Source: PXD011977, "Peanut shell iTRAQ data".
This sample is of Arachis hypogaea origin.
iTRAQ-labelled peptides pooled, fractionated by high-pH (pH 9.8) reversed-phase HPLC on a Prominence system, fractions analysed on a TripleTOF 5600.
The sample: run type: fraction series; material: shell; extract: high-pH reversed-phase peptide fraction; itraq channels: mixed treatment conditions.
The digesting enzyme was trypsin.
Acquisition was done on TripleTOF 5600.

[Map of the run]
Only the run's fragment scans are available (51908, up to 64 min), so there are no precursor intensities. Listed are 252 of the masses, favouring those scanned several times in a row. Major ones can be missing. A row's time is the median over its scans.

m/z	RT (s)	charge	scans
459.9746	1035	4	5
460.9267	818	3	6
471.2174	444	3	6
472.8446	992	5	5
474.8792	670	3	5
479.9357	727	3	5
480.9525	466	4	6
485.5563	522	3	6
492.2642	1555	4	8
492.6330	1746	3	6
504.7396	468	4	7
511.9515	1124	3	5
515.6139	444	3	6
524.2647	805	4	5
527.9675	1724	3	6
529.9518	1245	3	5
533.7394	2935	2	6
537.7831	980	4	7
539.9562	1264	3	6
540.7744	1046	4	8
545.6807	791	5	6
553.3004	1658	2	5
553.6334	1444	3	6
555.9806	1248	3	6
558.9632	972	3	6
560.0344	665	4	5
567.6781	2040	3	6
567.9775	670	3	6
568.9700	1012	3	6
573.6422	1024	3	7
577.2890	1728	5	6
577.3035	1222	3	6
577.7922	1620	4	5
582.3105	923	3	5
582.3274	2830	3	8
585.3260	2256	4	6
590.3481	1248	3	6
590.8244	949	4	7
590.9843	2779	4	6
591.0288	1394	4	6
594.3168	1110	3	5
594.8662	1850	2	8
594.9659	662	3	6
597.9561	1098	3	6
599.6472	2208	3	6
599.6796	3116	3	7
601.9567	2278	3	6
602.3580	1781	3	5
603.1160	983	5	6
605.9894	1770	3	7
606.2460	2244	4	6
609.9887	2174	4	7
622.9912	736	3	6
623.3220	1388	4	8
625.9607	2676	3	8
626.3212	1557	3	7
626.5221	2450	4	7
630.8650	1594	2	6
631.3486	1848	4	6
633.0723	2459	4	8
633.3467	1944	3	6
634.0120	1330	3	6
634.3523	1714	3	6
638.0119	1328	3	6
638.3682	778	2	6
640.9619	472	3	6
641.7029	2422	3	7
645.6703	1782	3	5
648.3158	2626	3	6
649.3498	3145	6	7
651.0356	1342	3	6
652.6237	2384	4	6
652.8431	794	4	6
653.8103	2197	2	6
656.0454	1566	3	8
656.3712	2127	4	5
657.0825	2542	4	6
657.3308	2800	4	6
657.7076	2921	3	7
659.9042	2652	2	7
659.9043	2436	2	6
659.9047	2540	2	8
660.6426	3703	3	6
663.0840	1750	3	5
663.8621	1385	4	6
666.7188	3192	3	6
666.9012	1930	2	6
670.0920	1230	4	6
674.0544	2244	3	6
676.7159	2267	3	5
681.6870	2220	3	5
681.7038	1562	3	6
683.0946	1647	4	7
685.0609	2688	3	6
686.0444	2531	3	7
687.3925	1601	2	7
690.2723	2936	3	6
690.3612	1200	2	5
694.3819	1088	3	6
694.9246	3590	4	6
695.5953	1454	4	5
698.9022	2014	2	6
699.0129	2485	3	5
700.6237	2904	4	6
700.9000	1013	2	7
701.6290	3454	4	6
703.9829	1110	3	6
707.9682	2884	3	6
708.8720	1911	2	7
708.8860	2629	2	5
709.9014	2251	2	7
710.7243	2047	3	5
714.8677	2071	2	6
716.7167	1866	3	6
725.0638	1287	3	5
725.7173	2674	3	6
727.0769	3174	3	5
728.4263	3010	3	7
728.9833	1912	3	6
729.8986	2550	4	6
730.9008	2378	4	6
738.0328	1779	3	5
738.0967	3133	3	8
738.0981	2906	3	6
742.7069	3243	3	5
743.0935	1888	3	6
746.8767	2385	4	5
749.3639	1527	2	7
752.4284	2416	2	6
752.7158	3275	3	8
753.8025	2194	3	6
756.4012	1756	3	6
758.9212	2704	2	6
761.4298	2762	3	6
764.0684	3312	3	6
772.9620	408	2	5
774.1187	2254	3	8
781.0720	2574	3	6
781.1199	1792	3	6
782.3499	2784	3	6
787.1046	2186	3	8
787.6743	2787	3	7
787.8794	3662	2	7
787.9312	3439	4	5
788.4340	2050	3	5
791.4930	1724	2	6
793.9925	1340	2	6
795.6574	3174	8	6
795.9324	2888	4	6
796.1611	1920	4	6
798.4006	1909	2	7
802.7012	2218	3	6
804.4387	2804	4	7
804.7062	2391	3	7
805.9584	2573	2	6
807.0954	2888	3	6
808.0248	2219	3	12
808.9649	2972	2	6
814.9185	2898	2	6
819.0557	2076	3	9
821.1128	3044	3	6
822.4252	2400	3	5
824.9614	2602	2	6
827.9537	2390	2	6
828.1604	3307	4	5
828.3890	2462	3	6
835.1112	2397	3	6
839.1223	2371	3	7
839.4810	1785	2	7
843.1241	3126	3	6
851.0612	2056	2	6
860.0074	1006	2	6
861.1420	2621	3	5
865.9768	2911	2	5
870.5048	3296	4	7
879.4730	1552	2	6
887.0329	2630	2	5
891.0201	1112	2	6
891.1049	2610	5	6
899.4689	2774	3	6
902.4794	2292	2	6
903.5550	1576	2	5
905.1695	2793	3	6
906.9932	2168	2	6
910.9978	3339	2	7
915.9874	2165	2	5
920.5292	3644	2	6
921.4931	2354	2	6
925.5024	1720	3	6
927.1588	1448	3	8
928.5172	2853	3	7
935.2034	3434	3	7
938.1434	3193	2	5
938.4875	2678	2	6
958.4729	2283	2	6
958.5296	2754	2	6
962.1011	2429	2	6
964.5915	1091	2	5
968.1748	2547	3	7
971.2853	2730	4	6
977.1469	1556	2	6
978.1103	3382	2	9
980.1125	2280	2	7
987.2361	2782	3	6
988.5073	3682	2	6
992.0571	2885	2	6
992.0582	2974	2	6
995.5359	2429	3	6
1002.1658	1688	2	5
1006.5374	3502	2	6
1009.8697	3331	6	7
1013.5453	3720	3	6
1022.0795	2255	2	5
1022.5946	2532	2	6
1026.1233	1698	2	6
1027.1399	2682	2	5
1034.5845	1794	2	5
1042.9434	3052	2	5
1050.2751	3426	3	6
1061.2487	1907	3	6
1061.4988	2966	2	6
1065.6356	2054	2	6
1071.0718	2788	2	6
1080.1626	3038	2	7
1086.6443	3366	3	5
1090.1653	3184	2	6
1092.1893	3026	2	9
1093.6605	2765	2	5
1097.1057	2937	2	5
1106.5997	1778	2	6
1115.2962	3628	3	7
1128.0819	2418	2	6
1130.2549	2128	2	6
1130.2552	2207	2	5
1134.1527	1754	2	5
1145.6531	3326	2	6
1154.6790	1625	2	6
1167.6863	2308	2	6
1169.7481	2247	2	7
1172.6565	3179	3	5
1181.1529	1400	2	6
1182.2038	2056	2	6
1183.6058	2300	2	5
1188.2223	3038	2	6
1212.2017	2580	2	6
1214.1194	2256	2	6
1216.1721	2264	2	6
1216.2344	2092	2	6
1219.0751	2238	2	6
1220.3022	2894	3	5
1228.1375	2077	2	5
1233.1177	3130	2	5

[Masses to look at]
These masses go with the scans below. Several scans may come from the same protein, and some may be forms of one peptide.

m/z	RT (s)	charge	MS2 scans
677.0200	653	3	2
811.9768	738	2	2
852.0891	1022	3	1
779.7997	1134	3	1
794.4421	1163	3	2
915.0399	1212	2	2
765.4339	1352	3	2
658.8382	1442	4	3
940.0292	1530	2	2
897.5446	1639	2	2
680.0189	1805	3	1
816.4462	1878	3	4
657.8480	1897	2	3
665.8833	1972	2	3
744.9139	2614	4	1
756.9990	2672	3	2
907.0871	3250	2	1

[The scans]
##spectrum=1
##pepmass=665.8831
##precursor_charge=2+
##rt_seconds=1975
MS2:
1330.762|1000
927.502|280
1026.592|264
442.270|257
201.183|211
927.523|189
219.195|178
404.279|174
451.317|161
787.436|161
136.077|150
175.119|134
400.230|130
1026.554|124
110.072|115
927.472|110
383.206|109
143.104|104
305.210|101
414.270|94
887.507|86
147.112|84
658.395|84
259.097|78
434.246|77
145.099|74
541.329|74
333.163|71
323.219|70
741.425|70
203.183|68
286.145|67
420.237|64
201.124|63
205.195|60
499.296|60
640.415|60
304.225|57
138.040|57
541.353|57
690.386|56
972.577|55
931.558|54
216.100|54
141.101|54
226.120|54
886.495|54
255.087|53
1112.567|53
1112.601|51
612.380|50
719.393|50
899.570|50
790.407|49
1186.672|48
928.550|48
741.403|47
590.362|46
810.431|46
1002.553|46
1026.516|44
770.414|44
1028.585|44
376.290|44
Putative peptide: [iTRAQ8plex]-VWELVPQR
Match probability: 99%
Labelled peaks: 175.119 (y1), 305.210 (whole tag), 376.290 (a1), 383.206 (y3-NH3), 400.230 (y3), 404.279 (b1), 499.296 (y4), 590.362 (b2), 612.380 (y5), 719.393 (b3), 741.425 (y6), 927.502 (y7), 931.558 (b5)

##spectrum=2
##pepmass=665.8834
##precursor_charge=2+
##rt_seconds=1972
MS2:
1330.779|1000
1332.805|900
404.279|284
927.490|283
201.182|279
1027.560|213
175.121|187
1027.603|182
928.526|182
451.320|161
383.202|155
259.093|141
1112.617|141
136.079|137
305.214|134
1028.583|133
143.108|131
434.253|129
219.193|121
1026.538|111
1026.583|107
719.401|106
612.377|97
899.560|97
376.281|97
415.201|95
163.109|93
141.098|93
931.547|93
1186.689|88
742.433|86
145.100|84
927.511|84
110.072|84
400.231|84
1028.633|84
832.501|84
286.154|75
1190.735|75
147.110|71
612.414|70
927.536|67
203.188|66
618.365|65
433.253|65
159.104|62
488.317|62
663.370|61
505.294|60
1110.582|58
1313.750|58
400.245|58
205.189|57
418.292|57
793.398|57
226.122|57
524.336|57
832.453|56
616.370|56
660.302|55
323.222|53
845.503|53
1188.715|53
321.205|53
The same precursor as scan 1 and at about the same time. The peaks in common include scan 1's b1, b3, b5, y1, y3, y5 and y7.
Putative peptide: [iTRAQ8plex]-VWELVPQR
Match probability: 90%
Labelled peaks: 175.121 (y1), 286.154 (y2-NH3), 305.214 (whole tag), 376.281 (a1), 383.202 (y3-NH3), 400.231 (y3), 404.279 (b1), 612.377 (y5), 719.401 (b3), 832.501 (b4), 927.511 (y7), 931.547 (b5), 1330.779 (precursor)

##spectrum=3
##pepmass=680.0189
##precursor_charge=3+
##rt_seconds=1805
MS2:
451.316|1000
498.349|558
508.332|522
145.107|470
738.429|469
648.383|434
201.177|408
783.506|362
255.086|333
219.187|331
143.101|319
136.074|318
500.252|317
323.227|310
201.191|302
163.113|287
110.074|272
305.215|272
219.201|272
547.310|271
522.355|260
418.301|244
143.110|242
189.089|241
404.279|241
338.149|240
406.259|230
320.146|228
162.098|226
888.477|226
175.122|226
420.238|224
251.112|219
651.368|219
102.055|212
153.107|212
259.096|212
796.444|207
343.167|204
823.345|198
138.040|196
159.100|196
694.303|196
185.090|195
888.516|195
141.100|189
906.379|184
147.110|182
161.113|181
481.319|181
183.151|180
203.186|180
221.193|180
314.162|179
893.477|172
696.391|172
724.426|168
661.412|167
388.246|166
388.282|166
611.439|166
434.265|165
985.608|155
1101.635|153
Putative peptide: [Acetyl]-AHSINEETETTTAIPLLR
Match probability: 90%
Labelled peaks: 102.055 (E immonium), 110.074 (H immonium), 175.122 (y1), 251.112 (b2), 338.149 (b3), 434.265 (y8-NH3^2+), 481.319 (y4-NH3), 498.349 (y4), 694.303 (b6), 783.506 (y7), 823.345 (b7), 906.379 (b8-H2O), 985.608 (y9)

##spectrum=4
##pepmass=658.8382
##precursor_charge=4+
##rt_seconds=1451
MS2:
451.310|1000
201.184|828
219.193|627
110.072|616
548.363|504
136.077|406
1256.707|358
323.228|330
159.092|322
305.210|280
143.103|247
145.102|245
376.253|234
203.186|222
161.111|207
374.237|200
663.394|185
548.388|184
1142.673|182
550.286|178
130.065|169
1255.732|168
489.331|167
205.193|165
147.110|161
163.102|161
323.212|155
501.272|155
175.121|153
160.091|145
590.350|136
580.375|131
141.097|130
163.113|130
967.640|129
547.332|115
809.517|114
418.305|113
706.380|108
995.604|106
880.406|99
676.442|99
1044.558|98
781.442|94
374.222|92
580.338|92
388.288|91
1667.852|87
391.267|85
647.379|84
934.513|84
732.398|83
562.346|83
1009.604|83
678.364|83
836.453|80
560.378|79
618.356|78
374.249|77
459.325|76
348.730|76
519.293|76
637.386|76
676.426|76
Putative peptide: no reliable match

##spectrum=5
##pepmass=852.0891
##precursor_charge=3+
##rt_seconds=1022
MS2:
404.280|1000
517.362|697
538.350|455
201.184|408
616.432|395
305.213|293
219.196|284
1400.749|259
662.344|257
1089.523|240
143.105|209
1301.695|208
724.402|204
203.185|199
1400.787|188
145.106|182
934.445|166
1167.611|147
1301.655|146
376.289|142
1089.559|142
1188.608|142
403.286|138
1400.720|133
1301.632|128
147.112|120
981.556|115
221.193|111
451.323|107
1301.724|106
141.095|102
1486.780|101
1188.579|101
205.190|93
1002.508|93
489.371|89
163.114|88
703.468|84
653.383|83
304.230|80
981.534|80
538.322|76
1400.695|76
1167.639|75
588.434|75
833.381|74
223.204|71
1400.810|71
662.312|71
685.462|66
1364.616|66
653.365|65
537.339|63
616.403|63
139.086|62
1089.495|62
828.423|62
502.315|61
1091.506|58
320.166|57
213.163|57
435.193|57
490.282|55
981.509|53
Putative peptide: [iTRAQ8plex]-NAGDPSTSGVDSDLTSEDEVVR
Match probability: 60%
Alternatives: something else 40%
Labelled peaks: 305.213 (whole tag), 662.344 (b4), 828.423 (b6-H2O), 934.445 (y8), 1091.506 (b9), 1364.616 (y12)

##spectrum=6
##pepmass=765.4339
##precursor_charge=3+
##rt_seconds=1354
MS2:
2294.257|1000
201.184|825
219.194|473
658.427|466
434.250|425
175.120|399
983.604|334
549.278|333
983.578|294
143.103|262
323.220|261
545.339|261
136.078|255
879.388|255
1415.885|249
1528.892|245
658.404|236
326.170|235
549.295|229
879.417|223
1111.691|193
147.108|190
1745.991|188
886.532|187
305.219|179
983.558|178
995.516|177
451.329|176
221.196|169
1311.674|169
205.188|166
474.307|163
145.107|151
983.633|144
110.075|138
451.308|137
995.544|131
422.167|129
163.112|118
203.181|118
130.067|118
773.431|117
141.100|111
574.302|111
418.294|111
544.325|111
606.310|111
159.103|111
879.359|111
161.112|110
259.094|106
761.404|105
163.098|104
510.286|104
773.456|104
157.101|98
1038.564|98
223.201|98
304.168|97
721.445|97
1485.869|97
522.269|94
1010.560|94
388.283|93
Putative peptide: [iTRAQ8plex]-EDGASDK[iTRAQ8plex]PLDIAVLSR
Match probability: 99%
Labelled peaks: 175.120 (y1), 326.170 (int. PLD), 434.250 (b1), 474.307 (y4), 545.339 (y5), 549.278 (b2), 606.310 (b3), 658.427 (y6), 773.456 (y7), 879.388 (b6), 886.532 (y8), 983.578 (y9), 1415.885 (y10), 1745.991 (y14)

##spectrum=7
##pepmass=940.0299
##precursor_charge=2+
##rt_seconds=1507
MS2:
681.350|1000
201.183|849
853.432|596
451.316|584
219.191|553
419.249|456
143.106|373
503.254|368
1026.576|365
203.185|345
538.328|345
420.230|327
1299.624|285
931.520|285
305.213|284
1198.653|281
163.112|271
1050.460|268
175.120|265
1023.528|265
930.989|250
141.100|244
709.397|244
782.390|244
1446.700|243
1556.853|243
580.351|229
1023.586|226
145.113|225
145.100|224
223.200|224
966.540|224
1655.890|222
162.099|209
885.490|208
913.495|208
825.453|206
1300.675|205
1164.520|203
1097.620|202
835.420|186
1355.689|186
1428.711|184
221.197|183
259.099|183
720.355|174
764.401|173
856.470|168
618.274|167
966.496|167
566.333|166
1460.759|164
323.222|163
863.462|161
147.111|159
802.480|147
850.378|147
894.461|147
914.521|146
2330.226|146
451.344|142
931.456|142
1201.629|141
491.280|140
Putative peptide: [iTRAQ8plex]-NFDTALGFEEK[iTRAQ8plex]
Match probability: 99%
Labelled peaks: 305.213 (whole tag), 419.249 (b1), 451.316 (y1), 538.328 (a2), 566.333 (b2), 580.351 (y2), 681.350 (b3), 709.397 (y3), 764.401 (b4-H2O), 782.390 (b4), 835.420 (b5-H2O), 853.432 (b5), 856.470 (y4), 913.495 (y5), 930.989 (precursor-H2O^2+), 1023.528 (b7), 1026.576 (y6), 1097.620 (y7), 1198.653 (y8), 1428.711 (b10), 1460.759 (y10)

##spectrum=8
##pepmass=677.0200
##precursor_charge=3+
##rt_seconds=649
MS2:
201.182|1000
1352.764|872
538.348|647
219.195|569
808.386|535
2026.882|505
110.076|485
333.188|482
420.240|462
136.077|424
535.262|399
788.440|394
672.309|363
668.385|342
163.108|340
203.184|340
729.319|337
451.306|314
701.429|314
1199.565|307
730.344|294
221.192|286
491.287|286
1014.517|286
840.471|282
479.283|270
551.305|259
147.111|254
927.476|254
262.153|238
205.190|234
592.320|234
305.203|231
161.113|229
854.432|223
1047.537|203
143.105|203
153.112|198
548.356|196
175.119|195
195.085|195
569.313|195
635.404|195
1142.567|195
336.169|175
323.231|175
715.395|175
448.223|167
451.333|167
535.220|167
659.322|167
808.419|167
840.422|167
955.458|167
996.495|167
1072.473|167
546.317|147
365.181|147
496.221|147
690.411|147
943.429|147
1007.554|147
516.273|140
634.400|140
Putative peptide: [iTRAQ8plex]-TYVGDSSQVSYSK[iTRAQ8plex]
Match probability: 99%
Labelled peaks: 136.077 (Y immonium), 538.348 (y2), 551.305 (b2-H2O), 569.313 (b2), 668.385 (b3), 788.440 (y4), 927.476 (b6), 996.495 (b7-H2O), 1014.517 (b7), 1142.567 (b8)

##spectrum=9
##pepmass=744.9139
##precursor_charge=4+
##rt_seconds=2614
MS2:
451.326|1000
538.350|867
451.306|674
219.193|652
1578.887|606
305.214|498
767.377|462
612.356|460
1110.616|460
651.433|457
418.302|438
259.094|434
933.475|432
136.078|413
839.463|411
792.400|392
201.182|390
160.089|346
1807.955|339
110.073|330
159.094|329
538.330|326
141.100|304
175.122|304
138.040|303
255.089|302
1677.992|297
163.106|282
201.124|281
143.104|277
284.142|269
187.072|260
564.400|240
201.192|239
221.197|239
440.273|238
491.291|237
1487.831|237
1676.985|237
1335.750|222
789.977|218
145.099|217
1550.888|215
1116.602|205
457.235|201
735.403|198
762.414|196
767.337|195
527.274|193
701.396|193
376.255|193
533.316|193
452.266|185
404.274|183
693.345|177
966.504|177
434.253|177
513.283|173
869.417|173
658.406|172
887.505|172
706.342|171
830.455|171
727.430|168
Putative peptide: [iTRAQ8plex]-EK[iTRAQ8plex]DEIINQVMAEGEELSK[iTRAQ8plex] as its M+2 isotope
Match probability: 95%
Labelled peaks: 305.214 (whole tag), 434.253 (b1), 451.326 (y1), 491.291 (b3^2+), 538.350 (y2), 612.356 (b5^2+), 651.433 (y3), 1110.616 (b4), 1550.888 (a8), 1578.887 (b8), 1677.992 (b9)

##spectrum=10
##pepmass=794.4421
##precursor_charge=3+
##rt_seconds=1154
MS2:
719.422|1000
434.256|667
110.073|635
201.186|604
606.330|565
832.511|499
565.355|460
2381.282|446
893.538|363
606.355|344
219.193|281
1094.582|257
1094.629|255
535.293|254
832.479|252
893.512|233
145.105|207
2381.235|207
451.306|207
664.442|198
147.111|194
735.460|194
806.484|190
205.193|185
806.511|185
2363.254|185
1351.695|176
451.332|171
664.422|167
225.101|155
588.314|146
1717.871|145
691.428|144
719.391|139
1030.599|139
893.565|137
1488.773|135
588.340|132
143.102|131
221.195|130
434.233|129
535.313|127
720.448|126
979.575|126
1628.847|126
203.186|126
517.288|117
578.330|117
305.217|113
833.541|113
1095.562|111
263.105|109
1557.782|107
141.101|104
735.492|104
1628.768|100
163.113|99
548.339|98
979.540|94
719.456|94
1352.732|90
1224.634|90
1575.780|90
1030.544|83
Putative peptide: [iTRAQ8plex]-ETALLFDEQHSAAVNK[iTRAQ8plex]
Match probability: 99%
Labelled peaks: 110.073 (H immonium), 434.256 (b1), 517.288 (b2-H2O), 535.293 (b2), 548.339 (y2-NH3), 565.355 (y2), 588.340 (b3-H2O), 606.330 (b3), 664.422 (y3), 691.428 (a4), 719.422 (b4), 735.460 (y4), 806.511 (y5), 832.511 (b5), 893.538 (y6), 979.575 (b6), 1030.599 (y7), 1094.582 (b7), 1351.695 (b9), 1488.773 (b10), 1557.782 (b11-H2O), 1575.780 (b11), 1628.847 (b12-H2O), 1717.871 (b13), 2381.282 (precursor)

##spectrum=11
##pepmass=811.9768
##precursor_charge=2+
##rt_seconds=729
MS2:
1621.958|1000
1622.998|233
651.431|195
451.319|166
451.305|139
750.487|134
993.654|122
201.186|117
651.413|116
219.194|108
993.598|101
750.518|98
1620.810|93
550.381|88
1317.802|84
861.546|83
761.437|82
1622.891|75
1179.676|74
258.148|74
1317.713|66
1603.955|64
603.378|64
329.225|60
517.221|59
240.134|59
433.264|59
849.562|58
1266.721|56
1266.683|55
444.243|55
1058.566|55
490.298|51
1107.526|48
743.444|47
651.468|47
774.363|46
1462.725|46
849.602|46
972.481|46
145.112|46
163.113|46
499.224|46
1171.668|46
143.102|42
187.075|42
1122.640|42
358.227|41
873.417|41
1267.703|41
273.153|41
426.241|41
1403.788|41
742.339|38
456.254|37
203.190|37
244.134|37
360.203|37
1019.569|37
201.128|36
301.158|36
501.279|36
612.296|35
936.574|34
Putative peptide: ISGVSGEGSVVTVK[iTRAQ8plex]
Match probability: 99%
Labelled peaks: 240.134 (b3-H2O), 258.148 (b3), 426.241 (b5-H2O), 444.243 (b5), 451.319 (y1), 550.381 (y2), 612.296 (b7-H2O), 651.431 (y3), 750.487 (y4), 774.363 (b9), 849.562 (y5), 873.417 (b10), 972.481 (b11), 1122.640 (y8), 1179.676 (y9), 1266.721 (y10)

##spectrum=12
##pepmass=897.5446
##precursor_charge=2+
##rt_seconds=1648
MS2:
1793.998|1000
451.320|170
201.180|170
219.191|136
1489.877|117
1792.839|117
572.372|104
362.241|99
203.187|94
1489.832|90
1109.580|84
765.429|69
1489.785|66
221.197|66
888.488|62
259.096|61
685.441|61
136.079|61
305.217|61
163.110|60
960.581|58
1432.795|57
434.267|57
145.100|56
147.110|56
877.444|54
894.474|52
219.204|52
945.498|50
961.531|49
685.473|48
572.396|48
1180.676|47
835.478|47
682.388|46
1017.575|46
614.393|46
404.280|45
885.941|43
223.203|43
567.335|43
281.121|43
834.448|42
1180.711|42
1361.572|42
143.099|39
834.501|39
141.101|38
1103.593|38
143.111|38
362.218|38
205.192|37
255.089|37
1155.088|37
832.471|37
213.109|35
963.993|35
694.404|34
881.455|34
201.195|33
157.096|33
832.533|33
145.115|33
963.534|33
Putative peptide: [iTRAQ8plex]-GPIIFQGYYK[iTRAQ8plex]
Match probability: 90%
Labelled peaks: 451.320 (y1), 572.372 (b3), 614.393 (y2), 832.533 (b5), 945.498 (y5-NH3), 960.581 (b6), 1109.580 (y6), 1180.676 (b8), 1432.795 (y9)

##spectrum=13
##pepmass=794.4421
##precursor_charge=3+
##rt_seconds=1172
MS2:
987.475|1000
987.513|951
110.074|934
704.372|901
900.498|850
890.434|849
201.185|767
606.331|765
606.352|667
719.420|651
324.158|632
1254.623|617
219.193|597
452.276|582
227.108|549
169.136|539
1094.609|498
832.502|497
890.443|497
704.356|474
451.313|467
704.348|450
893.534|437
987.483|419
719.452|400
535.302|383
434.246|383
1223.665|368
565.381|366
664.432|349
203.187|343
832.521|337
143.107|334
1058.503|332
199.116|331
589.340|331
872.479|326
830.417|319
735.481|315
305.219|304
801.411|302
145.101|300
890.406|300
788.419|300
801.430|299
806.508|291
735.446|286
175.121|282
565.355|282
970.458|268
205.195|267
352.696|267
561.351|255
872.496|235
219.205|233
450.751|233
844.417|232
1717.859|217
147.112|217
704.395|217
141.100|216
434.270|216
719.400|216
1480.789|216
Same precursor as scan 10 and at about the same time. The peaks in common include scan 10's b3, b4, b5, b13, y2, y3, y5 and y6.
Putative peptide: [iTRAQ8plex]-ETALLFDEQHSAAVNK[iTRAQ8plex]
Match probability: 99%
Labelled peaks: 451.313 (y1), 535.302 (b2), 565.355 (y2), 606.331 (b3), 664.432 (y3), 719.420 (b4), 735.481 (y4), 788.419 (precursor-H2O^3+), 806.508 (y5), 832.502 (b5), 893.534 (y6), 1094.609 (b7), 1223.665 (b8), 1717.859 (b13)

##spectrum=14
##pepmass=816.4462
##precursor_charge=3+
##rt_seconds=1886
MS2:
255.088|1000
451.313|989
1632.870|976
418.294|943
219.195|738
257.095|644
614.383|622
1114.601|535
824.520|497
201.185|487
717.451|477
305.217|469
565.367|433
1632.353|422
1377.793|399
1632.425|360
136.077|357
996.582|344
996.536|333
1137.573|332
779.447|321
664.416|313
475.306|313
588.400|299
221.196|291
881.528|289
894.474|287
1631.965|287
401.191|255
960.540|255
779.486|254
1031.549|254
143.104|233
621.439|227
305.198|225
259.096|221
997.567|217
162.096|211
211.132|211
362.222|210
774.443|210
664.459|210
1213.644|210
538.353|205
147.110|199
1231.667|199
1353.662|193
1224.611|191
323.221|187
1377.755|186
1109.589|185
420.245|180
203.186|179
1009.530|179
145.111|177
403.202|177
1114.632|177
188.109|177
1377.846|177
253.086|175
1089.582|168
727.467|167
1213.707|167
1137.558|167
Putative peptide: [iTRAQ8plex]-LFVDDNESQVDGPLYK[iTRAQ8plex]
Match probability: 99%
Labelled peaks: 136.077 (Y immonium), 418.294 (b1), 451.313 (y1), 565.367 (b2), 614.383 (y2), 727.467 (y3), 779.447 (b4), 824.520 (y4), 881.528 (y5), 894.474 (b5), 996.582 (y6), 1137.573 (b7), 1224.611 (b8)

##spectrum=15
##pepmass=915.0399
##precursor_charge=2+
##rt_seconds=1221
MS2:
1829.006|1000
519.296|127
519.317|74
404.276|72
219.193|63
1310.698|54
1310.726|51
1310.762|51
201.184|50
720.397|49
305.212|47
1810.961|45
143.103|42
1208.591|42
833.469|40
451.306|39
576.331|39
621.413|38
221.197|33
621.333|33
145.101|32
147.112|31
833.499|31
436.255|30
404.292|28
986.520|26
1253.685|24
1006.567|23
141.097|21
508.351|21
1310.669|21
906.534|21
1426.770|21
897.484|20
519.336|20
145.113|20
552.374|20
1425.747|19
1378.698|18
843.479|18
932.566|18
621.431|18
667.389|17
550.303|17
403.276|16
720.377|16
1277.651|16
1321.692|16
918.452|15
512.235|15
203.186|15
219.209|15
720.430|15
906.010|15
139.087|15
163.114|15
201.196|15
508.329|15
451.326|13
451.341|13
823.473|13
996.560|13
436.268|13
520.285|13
Putative peptide: [iTRAQ8plex]-MNAVLVTEDTK[iTRAQ8plex]
Match probability: 90%
Labelled peaks: 305.212 (whole tag), 436.255 (b1), 451.326 (y1), 550.303 (b2), 552.374 (y2), 621.333 (b3), 667.389 (y3), 720.397 (b4), 833.499 (b5), 897.484 (y5), 906.010 (precursor-H2O^2+), 932.566 (b6), 996.560 (y6), 1277.651 (b9), 1378.698 (b10)

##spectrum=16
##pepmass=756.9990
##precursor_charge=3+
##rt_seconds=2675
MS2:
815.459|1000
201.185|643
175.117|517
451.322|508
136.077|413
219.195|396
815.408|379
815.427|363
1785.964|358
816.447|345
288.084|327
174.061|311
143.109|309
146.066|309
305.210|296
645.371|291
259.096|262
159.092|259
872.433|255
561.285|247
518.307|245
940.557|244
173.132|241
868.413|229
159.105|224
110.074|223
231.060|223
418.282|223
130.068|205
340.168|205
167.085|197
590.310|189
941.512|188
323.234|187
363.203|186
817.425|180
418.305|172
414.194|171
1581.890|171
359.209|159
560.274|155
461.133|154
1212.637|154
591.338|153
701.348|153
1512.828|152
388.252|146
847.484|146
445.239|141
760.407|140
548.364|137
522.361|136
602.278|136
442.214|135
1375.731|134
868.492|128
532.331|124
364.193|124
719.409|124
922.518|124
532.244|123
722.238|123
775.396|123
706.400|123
Putative peptide: [Acetyl]-MDDGMDTSPSIFDPQNLSTR
Match probability: 45%
Alternatives: something else 55%
Labelled peaks: 174.061 (b1), 175.117 (y1), 363.203 (y3), 461.133 (b4), 701.348 (y6-NH3), 815.427 (y7)

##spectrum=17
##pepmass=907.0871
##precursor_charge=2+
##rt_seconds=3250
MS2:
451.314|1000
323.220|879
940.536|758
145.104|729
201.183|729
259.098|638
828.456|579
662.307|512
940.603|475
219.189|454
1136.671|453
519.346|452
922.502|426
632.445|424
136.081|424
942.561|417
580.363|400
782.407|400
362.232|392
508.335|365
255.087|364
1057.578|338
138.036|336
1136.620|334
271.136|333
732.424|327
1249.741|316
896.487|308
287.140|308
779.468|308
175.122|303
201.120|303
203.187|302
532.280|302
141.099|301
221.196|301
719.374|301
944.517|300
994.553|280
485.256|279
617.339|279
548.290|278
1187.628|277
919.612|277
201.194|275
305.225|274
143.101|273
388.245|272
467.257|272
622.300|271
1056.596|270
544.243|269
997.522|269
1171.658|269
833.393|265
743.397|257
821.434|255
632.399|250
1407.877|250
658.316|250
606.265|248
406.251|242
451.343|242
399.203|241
Putative peptide: [iTRAQ8plex]-TLLFDIELLK[iTRAQ8plex]
Match probability: 90%
Labelled peaks: 451.314 (y1), 519.346 (b2), 919.612 (y5), 1136.671 (b7), 1249.741 (b8), 1407.877 (y9)

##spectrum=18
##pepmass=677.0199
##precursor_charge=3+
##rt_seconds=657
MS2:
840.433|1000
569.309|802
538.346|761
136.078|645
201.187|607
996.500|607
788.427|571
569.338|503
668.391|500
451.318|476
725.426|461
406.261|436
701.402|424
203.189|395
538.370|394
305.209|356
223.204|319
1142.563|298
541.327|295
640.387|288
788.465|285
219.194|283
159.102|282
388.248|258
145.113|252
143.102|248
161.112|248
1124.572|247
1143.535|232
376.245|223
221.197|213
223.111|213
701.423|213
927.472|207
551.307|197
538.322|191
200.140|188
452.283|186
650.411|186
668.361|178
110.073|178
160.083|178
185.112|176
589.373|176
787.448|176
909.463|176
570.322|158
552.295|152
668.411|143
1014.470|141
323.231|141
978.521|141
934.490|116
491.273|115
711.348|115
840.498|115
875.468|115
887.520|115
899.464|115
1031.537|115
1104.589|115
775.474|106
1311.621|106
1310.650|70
Same precursor as scan 8 and at about the same time. Shared peaks include that scan's b3, b6, b8 and y2.
Putative peptide: [iTRAQ8plex]-TYVGDSSQVSYSK[iTRAQ8plex]
Match probability: 99%
Labelled peaks: 136.078 (Y immonium), 406.261 (b1), 451.318 (y1), 538.346 (y2), 541.327 (a2), 551.307 (b2-H2O), 640.387 (a3), 668.391 (b3), 701.423 (y3), 725.426 (b4), 840.433 (b5), 887.520 (y5), 909.463 (b6-H2O), 927.472 (b6), 996.500 (b7-H2O), 1124.572 (b8-H2O), 1142.563 (b8), 1310.650 (b10-H2O), 1311.621 (b10-NH3)

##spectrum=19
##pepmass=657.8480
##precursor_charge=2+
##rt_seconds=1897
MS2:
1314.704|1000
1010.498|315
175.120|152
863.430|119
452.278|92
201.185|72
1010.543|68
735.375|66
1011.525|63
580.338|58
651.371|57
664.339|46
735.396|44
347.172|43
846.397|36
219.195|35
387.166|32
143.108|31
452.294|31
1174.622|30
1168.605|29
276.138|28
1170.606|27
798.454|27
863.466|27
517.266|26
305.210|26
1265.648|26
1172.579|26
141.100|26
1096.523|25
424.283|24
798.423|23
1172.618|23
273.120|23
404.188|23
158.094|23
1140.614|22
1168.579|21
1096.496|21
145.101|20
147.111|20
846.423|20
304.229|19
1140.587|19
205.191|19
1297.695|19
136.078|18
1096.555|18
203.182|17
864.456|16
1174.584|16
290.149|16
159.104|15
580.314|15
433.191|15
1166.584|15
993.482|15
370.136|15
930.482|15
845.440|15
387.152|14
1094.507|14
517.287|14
Putative peptide: [iTRAQ8plex]-FQAFLNDR
Match probability: 99%
Labelled peaks: 158.094 (y1-NH3), 175.120 (y1), 273.120 (y2-NH3), 290.149 (y2), 305.210 (whole tag), 347.172 (int. QAF), 387.166 (y3-NH3), 404.188 (y3), 424.283 (a1), 452.278 (b1), 517.266 (y4), 580.338 (b2), 651.371 (b3), 664.339 (y5), 735.375 (y6), 798.454 (b4), 845.440 (y7-H2O), 846.423 (y7-NH3), 863.430 (y7), 1140.587 (b7), 1314.704 (precursor)

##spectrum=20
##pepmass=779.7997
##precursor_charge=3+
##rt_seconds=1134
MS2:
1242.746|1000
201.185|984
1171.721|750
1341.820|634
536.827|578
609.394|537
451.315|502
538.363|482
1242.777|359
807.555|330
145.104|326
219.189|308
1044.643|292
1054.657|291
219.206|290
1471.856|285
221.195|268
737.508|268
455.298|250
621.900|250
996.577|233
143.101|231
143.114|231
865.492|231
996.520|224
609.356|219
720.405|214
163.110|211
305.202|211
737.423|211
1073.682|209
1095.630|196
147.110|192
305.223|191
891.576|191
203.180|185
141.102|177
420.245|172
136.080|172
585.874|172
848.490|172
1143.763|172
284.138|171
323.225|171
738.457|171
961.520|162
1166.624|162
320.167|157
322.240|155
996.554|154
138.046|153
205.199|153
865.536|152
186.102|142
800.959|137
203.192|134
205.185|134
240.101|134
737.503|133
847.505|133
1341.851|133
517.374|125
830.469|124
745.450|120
Putative peptide: [iTRAQ8plex]-K[iTRAQ8plex]ATYVAVMQQASK[iTRAQ8plex]
Match probability: 99%
Labelled peaks: 305.202 (y3^2+), 451.315 (y1), 455.298 (b3^2+), 536.827 (b4^2+), 609.394 (y3), 720.405 (y4-NH3), 737.508 (b1), 800.959 (b9^2+), 847.505 (y5-H2O), 848.490 (y5-NH3), 865.492 (y5), 891.576 (b3-H2O), 996.554 (y6), 1054.657 (b4-H2O), 1095.630 (y7), 1166.624 (y8), 1171.721 (b5), 1242.777 (b6), 1341.820 (b7)

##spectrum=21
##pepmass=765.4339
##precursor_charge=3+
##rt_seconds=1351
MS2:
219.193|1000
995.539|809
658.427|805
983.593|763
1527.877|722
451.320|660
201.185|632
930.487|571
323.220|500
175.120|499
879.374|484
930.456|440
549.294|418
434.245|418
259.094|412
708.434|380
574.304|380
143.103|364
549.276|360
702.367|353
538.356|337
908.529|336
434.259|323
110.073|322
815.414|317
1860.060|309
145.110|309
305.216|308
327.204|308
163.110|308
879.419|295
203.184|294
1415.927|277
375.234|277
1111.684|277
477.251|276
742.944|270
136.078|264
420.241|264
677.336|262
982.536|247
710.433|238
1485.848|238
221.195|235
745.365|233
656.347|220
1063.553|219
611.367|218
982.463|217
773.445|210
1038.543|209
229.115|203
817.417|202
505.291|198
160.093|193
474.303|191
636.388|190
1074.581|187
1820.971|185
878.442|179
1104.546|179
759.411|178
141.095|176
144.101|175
The same precursor as scan 6 and at about the same time. The peaks in common include scan 6's b1, b2, y1, y4, y6, y7 and y9.
Putative peptide: [iTRAQ8plex]-EDGASDK[iTRAQ8plex]PLDIAVLSR
Match probability: 99%
Labelled peaks: 175.120 (y1), 375.234 (y3), 434.259 (b1), 474.303 (y4), 549.276 (b2), 656.347 (b7^2+), 658.427 (y6), 677.336 (b4), 773.445 (y7), 983.593 (y9), 1820.971 (b12)

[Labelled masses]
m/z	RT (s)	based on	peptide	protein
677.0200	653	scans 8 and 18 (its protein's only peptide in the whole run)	[iTRAQ8plex]-TYVGDSSQVSYSK[iTRAQ8plex]	Protein kinase domain-containing protein (A0A445AQV8) (rests on one peptide)
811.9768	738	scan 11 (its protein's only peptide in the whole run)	ISGVSGEGSVVTVK[iTRAQ8plex]	Translation elongation factor EF1B beta/delta subunit guanine nucleotide exchange domain-containing protein (A0A444XCY9) (rests on one peptide)
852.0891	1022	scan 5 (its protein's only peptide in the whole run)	[iTRAQ8plex]-NAGDPSTSGVDSDLTSEDEVVR (uncertain)	J domain-containing protein (A0A444WPT0), if the peptide is right (rests on one peptide)
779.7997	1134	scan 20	[iTRAQ8plex]-K[iTRAQ8plex]ATYVAVMQQASK[iTRAQ8plex]	Aminopeptidase (A0A445BU74)
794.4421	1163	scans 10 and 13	[iTRAQ8plex]-ETALLFDEQHSAAVNK[iTRAQ8plex]	Aminopeptidase (A0A445BU74)
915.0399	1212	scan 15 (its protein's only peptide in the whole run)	[iTRAQ8plex]-MNAVLVTEDTK[iTRAQ8plex]	Glycosyltransferase (A0A445EHW0) (rests on one peptide)
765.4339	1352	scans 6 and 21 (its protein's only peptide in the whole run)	[iTRAQ8plex]-EDGASDK[iTRAQ8plex]PLDIAVLSR	non-specific serine/threonine protein kinase (A0A445D743) (rests on one peptide)
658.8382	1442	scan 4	unassigned	-
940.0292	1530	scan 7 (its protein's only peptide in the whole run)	[iTRAQ8plex]-NFDTALGFEEK[iTRAQ8plex]	TATA element modulatory factor 1 TATA binding domain-containing protein (A0A445CIF7) (rests on one peptide)
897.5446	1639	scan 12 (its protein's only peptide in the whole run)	[iTRAQ8plex]-GPIIFQGYYK[iTRAQ8plex]	Long-chain-fatty-acid--CoA ligase (A0A444Z7I1) (rests on one peptide)
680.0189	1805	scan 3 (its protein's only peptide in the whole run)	[Acetyl]-AHSINEETETTTAIPLLR	Molybdate transporter (A0A445BQB1) (rests on one peptide)
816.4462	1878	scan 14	[iTRAQ8plex]-LFVDDNESQVDGPLYK[iTRAQ8plex]	Probable cytosolic iron-sulfur protein assembly protein CIAO1 homolog (A0A445CQL3)
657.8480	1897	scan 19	[iTRAQ8plex]-FQAFLNDR	Aminopeptidase (A0A445BU74)
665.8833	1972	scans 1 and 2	[iTRAQ8plex]-VWELVPQR	Probable cytosolic iron-sulfur protein assembly protein CIAO1 homolog (A0A445CQL3)
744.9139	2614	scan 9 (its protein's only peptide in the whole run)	[iTRAQ8plex]-EK[iTRAQ8plex]DEIINQVMAEGEELSK[iTRAQ8plex] as its M+2 isotope	TATA element modulatory factor 1 TATA binding domain-containing protein (A0A445CIF7) (rests on one peptide)
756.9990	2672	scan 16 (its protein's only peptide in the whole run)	[Acetyl]-MDDGMDTSPSIFDPQNLSTR (only a guess)	Nuclear pore complex protein (A0A445AP26), if the peptide is right (rests on one peptide)
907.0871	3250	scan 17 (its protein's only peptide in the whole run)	[iTRAQ8plex]-TLLFDIELLK[iTRAQ8plex]	peptidylprolyl isomerase (A0A445D9U1) (rests on one peptide)

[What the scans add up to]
- Scans 1, 2 and 14: 2 peptides of Probable cytosolic iron-sulfur protein assembly protein CIAO1 homolog (Ahy_A06g028193, A0A445CQL3). These scans cover residues 291-306 and 343-350 of its 350 residues.
- Scans 7 and 9: 2 peptides of TATA element modulatory factor 1 TATA binding domain-containing protein (Ahy_A07g037330, A0A445CIF7). These scans cover residues 35-45 and 456-473 of its 1592 residues.
- Scans 10, 13, 19 and 20: 3 peptides of Aminopeptidase (Ahy_A08g038721, A0A445BU74). These scans cover residues 283-298, 685-692 and 703-715 of its 907 residues.